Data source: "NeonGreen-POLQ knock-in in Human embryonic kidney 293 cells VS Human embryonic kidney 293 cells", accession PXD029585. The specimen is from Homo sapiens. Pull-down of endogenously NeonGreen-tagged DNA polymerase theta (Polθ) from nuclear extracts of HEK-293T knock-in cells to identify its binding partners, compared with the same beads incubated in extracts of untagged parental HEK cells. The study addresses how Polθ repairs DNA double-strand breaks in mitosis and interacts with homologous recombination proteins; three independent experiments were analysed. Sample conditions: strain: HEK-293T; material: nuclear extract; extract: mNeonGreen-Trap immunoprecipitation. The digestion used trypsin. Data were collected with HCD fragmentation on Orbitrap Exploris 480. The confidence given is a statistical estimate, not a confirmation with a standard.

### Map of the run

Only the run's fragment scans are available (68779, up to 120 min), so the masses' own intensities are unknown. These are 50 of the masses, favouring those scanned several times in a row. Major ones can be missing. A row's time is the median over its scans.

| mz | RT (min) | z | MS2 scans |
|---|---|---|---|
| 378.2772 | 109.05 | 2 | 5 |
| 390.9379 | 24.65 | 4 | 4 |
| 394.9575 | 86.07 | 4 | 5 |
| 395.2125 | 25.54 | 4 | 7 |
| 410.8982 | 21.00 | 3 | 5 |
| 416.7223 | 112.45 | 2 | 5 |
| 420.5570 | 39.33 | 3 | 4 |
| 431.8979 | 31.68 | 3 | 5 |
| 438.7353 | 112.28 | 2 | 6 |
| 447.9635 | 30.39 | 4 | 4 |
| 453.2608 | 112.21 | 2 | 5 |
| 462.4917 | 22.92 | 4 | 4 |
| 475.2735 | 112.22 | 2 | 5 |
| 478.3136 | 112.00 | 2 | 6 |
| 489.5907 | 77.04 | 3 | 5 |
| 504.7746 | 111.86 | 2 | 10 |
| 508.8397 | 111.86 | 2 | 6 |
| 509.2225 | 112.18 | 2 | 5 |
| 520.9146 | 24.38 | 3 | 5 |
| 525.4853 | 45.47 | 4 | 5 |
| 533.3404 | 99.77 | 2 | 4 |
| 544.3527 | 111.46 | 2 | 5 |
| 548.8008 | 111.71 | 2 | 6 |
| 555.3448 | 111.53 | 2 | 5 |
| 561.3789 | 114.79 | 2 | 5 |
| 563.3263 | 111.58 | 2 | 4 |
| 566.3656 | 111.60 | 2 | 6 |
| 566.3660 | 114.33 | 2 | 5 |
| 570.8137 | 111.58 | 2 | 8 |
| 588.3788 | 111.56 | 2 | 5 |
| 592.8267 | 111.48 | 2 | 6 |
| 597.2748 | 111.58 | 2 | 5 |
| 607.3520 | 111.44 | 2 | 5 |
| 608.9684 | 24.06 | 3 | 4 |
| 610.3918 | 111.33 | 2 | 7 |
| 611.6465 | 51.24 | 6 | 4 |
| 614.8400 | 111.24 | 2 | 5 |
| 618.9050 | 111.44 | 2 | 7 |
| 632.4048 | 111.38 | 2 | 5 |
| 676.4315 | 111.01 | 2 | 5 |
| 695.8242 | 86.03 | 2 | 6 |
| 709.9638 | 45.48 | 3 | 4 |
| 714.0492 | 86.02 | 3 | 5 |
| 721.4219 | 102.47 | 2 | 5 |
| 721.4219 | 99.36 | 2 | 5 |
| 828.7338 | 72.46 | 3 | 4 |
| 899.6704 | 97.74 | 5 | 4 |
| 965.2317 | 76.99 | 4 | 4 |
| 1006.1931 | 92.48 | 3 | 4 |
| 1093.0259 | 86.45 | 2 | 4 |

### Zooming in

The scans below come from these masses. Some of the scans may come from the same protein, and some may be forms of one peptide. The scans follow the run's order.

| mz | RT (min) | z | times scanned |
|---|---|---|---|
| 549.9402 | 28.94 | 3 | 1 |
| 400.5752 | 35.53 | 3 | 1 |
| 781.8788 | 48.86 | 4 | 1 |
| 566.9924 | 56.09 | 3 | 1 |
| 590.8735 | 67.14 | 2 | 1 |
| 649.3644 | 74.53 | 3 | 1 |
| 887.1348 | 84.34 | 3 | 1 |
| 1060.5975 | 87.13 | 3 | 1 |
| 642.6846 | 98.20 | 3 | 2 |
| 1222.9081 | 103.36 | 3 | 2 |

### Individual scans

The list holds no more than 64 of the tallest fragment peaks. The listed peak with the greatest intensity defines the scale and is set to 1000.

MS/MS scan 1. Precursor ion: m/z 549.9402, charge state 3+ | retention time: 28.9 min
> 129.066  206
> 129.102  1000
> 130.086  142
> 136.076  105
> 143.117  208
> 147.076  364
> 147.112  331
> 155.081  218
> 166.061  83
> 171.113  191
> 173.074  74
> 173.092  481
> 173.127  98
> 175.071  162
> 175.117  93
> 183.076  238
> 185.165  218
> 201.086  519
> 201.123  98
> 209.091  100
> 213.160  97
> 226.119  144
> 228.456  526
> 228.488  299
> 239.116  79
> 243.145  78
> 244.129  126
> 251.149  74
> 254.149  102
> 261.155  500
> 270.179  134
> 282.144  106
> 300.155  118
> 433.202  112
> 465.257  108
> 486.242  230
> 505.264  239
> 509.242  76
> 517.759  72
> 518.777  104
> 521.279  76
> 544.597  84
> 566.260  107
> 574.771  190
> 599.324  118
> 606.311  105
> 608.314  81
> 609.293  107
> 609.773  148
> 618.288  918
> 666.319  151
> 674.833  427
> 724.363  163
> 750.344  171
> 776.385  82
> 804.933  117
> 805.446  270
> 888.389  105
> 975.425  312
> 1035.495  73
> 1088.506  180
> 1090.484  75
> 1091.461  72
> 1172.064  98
Matches: {"EAVLSNQRPGYGDNK": "99%"}
Assignments: 147.112: y(1), 261.155: y(2), 433.202: y(4), 750.344: y(7), 517.759: y(9)++, 574.771: y(10)++, 618.288: y(11)++, 674.833: y(12)++, 724.363: y(13)++, 201.086: b(2), 300.155: b(3), 608.314: b(11)++, 129.102: y(1)-H2O, 130.086: y(1)-NH3, 243.145: y(2)-H2O, 244.129: y(2)-NH3, 509.242: y(9)-NH3++, 566.260: y(10)-NH3++, 609.293: y(11)-H2O++, 609.773: y(11)-NH3++, 666.319: y(12)-NH3++, 183.076: b(2)-H2O, 282.144: b(3)-H2O, 173.092: a(2), 143.117: internal AV-CO, 155.081: internal PG, 171.113: internal AV, 173.127: internal LS-CO, 185.165: internal VL-CO, 201.123: internal LS, 213.160: internal VL, 486.242: internal SNQR, 136.076: imm(Y)

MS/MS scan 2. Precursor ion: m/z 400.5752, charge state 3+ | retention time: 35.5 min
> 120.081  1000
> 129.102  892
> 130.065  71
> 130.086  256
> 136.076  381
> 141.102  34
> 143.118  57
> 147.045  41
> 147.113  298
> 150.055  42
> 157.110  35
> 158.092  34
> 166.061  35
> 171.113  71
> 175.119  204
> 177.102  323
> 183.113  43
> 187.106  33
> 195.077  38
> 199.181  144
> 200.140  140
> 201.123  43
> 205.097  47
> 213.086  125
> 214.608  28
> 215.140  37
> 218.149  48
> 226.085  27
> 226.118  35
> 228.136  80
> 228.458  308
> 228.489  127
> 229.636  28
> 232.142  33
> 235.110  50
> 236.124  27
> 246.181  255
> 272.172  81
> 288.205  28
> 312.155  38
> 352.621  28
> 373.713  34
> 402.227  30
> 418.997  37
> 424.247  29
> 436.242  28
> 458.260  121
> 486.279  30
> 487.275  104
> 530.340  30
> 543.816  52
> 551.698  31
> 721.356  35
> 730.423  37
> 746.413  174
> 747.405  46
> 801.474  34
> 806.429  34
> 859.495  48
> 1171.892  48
Matches: {"LLNLSERQVK": "99%"}
Assignments: 147.113: y(1), 246.181: y(2), 530.340: y(4), 746.413: y(6), 373.713: y(6)++, 859.495: y(7), 487.275: y(8)++, 543.816: y(9)++, 129.102: y(1)-H2O, 130.086: y(1)-NH3, 199.181: a(2)

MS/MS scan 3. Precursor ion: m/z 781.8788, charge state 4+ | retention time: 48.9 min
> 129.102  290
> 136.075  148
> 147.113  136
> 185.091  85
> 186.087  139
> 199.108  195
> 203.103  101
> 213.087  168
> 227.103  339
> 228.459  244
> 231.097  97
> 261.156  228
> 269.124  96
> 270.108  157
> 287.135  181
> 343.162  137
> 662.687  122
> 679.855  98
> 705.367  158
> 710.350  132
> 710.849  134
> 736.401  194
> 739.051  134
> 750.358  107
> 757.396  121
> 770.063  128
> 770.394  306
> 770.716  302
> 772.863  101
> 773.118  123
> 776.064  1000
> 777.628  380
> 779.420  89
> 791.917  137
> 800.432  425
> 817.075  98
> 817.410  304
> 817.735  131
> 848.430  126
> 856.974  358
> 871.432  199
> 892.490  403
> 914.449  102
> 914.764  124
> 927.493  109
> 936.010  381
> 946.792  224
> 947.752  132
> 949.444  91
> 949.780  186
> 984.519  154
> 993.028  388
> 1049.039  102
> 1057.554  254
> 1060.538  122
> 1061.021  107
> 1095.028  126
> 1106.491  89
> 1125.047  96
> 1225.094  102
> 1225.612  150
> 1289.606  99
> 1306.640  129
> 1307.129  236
Matches: {"QGTPEYSLETSAGREAVLSNQRPGYGDNK": "90%"}
Assignments: 147.113: y(1), 261.156: y(2), 1060.538: y(20)++, 1125.047: y(21)++, 750.358: y(21)+++, 1225.094: y(23)++, 817.075: y(23)+++, 1306.640: y(24)++, 871.432: y(24)+++, 914.449: y(25)+++, 946.792: y(26)+++, 710.350: y(26)++++, 186.087: b(2), 287.135: b(3), 1106.491: b(10), 129.102: y(1)-H2O, 269.124: b(3)-H2O, 270.108: b(3)-NH3, 777.628: p-NH3++++, 136.075: imm(Y)

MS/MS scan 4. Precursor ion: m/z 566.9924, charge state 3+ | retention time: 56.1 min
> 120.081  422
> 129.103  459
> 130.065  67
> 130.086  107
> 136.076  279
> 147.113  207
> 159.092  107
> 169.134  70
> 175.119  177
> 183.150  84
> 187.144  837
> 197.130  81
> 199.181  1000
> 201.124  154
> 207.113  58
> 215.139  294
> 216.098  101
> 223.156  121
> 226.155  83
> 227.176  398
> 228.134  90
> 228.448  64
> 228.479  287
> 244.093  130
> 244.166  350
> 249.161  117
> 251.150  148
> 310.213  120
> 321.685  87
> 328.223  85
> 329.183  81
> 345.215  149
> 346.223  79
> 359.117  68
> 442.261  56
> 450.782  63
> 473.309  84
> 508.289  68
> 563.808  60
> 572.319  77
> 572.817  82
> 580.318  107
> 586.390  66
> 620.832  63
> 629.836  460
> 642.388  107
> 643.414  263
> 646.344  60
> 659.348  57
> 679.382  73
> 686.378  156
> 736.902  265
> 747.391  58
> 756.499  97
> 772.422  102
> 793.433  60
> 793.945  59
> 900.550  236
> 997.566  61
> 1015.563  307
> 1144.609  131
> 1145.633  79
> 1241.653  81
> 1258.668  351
Matches: {"ILTINEDGSLGLKTPK": "99%"}
Assignments: 147.113: y(1), 244.166: y(2), 345.215: y(3), 473.309: y(4), 586.390: y(5), 643.414: y(6), 756.499: y(7), 900.550: y(9), 450.782: y(9)++, 508.289: y(10)++, 572.817: y(11)++, 1258.668: y(12), 629.836: y(12)++, 686.378: y(13)++, 736.902: y(14)++, 227.176: b(2), 328.223: b(3), 129.103: y(1)-H2O, 130.086: y(1)-NH3, 226.155: y(2)-H2O, 442.261: y(9)-NH3++, 997.566: y(10)-H2O, 563.808: y(11)-H2O++, 620.832: y(12)-H2O++, 310.213: b(3)-H2O, 199.181: a(2), 187.144: internal LT-CO, 197.130: internal LT-H2O, 201.124: internal SL, 215.139: internal LT, 216.098: internal NE-CO, 228.134: internal IN, 244.093: internal NE, 329.183: internal TIN, 359.117: internal NED

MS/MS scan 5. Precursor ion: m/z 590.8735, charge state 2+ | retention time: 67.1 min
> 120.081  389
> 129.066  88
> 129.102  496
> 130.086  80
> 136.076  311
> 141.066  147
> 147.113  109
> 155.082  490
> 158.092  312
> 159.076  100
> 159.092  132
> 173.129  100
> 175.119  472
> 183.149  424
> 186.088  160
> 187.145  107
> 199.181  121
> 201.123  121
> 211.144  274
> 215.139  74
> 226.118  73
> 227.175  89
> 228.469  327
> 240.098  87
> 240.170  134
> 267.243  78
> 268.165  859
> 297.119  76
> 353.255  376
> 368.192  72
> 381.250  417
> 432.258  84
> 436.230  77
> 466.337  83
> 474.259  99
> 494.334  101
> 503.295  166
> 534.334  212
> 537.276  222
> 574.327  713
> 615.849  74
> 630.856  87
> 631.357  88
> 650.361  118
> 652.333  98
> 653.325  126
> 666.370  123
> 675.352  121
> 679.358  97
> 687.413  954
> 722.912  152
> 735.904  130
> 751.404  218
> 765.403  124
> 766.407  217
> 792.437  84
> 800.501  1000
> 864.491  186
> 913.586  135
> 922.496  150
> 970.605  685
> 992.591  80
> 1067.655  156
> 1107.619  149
Matches: {"IPGIIIAASAVR": "99%"}
Assignments: 175.119: y(1), 432.258: y(4), 503.295: y(5), 574.327: y(6), 687.413: y(7), 800.501: y(8), 913.586: y(9), 970.605: y(10), 1067.655: y(11), 534.334: y(11)++, 211.144: b(2), 268.165: b(3), 381.250: b(4), 494.334: b(5), 158.092: y(1)-NH3, 183.149: a(2), 240.170: a(3), 353.255: a(4), 466.337: a(5), 141.066: internal AS-H2O, 155.082: internal PG, 159.076: internal AS, 199.181: internal II-CO, 227.175: internal II

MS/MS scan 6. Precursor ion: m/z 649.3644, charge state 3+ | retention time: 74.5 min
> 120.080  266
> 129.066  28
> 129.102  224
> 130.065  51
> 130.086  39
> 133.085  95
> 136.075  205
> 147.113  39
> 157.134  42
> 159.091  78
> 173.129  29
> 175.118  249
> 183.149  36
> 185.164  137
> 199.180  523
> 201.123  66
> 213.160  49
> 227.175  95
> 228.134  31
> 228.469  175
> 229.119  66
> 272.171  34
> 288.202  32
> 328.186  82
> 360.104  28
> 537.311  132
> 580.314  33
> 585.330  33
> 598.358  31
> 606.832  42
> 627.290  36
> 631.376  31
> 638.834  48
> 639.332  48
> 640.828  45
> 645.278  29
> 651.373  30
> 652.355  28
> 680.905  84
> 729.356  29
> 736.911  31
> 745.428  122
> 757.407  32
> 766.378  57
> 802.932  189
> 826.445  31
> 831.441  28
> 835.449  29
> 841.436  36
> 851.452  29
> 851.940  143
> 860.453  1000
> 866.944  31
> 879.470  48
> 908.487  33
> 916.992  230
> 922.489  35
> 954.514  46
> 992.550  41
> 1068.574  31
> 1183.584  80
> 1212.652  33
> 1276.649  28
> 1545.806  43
Matches: {"LIDDEVRILINDAYKR": "99%"}
Assignments: 175.118: y(1), 537.311: y(4), 766.378: y(6), 879.470: y(7), 992.550: y(8), 631.376: y(10)++, 680.905: y(11)++, 745.428: y(12)++, 802.932: y(13)++, 860.453: y(14)++, 916.992: y(15)++, 227.175: b(2), 841.436: b(7), 954.514: b(8), 736.911: y(12)-NH3++, 851.452: y(14)-H2O++, 851.940: y(14)-NH3++, 908.487: y(15)-NH3++, 199.180: a(2), 201.123: internal ID-CO, 228.134: internal IN, 229.119: internal ID, 360.104: internal DDE, 136.075: imm(Y)

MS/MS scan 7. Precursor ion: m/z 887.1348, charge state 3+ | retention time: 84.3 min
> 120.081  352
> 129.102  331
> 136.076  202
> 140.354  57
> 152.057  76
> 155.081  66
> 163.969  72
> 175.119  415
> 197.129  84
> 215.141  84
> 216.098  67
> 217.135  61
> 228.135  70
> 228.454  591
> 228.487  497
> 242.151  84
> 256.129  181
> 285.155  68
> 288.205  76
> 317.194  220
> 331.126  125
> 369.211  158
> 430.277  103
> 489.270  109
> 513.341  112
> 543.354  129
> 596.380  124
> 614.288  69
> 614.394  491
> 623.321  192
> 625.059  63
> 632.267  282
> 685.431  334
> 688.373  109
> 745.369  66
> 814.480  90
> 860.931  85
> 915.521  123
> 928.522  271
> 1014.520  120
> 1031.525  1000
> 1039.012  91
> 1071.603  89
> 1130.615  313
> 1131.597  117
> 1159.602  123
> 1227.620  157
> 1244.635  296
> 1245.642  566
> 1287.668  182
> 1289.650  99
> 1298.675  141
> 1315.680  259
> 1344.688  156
Matches: {"KLASLTPGFSGADVANVCNEAALIAAR": "99%"}
Assignments: 175.119: y(1), 317.194: y(3), 430.277: y(4), 543.354: y(5), 685.431: y(7), 814.480: y(8), 928.522: y(9), 1031.525: y(10), 1244.635: y(12), 1315.680: y(13), 513.341: b(5), 614.394: b(6), 915.521: b(9), 1130.615: b(12), 1245.642: b(13), 623.321: b(13)++, 1014.520: y(10)-NH3, 1298.675: y(13)-NH3, 596.380: b(6)-H2O, 1227.620: b(13)-H2O, 155.081: internal PG, 216.098: internal SGA, 256.129: internal TPG, 285.155: internal VAN, 331.126: internal SGAD, 369.211: internal LTPG, 120.081: imm(F)

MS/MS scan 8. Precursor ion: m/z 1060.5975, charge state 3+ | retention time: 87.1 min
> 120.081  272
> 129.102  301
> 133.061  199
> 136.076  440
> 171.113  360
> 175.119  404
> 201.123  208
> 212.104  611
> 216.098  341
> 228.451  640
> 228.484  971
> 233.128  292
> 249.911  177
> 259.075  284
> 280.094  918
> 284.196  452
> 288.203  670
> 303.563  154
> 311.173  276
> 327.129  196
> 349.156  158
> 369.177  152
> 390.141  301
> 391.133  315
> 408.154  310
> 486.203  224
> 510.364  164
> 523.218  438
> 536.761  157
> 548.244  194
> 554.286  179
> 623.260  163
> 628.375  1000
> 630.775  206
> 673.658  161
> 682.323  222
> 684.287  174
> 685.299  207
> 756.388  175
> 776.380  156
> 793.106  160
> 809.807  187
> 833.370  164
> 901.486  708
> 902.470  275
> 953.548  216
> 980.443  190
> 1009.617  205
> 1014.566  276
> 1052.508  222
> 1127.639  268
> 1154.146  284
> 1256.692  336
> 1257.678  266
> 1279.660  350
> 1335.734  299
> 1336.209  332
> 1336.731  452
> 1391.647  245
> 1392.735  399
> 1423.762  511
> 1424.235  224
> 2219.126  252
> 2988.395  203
Matches: {"VALLLLEKEVLDKNDMVELLGPRPFAEK": "90%"}
Assignments: 901.486: y(8), 1014.566: y(9), 1127.639: y(10), 1256.692: y(11), 1335.734: y(23)++, 171.113: b(2), 284.196: b(3), 510.364: b(5), 1009.617: b(9), 129.102: y(1)-H2O, 953.548: b(17)-H2O++, 120.081: imm(F)

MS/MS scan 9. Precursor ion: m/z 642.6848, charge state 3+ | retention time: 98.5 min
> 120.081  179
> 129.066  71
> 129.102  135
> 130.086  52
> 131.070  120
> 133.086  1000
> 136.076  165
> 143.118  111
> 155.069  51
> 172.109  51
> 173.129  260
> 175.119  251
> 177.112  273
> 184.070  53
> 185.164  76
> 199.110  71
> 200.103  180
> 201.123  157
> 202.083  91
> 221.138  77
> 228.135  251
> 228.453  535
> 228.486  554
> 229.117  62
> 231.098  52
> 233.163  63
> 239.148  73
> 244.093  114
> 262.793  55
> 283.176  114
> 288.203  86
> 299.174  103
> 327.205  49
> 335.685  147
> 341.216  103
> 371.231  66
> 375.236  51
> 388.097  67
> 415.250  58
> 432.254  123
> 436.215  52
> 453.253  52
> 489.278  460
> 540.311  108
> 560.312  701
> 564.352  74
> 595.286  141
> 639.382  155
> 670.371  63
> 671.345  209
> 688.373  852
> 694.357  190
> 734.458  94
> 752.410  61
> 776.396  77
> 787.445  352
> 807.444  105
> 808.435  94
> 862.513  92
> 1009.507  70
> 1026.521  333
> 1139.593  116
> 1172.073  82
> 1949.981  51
Matches: no confident match

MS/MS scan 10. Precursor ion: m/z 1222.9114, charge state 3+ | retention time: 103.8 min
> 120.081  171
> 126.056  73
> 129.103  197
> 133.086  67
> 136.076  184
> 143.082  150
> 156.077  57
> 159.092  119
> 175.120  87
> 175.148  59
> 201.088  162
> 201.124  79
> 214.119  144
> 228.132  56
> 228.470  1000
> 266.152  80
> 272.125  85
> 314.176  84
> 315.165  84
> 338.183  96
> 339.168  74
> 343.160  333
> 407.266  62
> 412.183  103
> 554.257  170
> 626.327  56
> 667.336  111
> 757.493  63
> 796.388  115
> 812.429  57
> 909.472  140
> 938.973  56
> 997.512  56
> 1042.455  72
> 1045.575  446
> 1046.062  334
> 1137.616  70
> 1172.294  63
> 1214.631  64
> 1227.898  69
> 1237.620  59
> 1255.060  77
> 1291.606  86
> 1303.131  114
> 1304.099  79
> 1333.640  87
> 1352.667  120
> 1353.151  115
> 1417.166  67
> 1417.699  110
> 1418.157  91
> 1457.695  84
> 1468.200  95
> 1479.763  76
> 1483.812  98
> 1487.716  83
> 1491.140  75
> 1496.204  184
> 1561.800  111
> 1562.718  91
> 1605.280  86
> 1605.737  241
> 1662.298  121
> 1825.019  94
Matches: {"AAAEISMGTEVSEEDICNILHLCTQVIEISEYR": "90%"}
Assignments: 175.120: y(1), 338.183: y(2), 554.257: y(4), 667.336: y(5), 796.388: y(6), 909.472: y(7), 1237.620: y(10), 1304.099: y(22)++, 1418.157: y(24)++, 1562.718: y(27)++, 143.082: b(2), 214.119: b(3), 343.160: b(4), 315.165: a(4), 272.125: internal AAE, 136.076: imm(Y)

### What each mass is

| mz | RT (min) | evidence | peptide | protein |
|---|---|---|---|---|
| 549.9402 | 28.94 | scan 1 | EAVLSNQRPGYGDNK | HOXB9 |
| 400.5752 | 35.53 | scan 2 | LLNLSERQVK | HOXB9 |
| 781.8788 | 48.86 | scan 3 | QGTPEYSLETSAGREAVLSNQRPGYGDNK | HOXB9 |
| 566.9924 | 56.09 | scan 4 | ILTINEDGSLGLKTPK | ZNF148 |
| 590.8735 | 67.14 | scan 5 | IPGIIIAASAVR | MCM5 |
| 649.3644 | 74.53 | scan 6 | LIDDEVRILINDAYKR | AFG3L2 |
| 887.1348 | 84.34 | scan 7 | KLASLTPGFSGADVANVCNEAALIAAR | AFG3L2 |
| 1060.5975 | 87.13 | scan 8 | VALLLLEKEVLDKNDMVELLGPRPFAEK | AFG3L2 |
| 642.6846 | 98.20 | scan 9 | no label | - |
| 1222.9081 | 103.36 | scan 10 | AAAEISMGTEVSEEDICNILHLCTQVIEISEYR | NOP58 |

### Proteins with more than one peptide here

- Scans 1, 2 and 3: 3 peptides of Homeobox protein Hox-B9 (HOXB9, P17482). These scans cover residues 131-159 and 221-230 of its 250 residues.
- Scans 6, 7 and 8: 3 peptides of Mitochondrial inner membrane m-AAA protease component AFG3L2 (AFG3L2, Q9Y4W6). These scans cover residues 508-534, 696-711 and 726-753 of its 797 residues.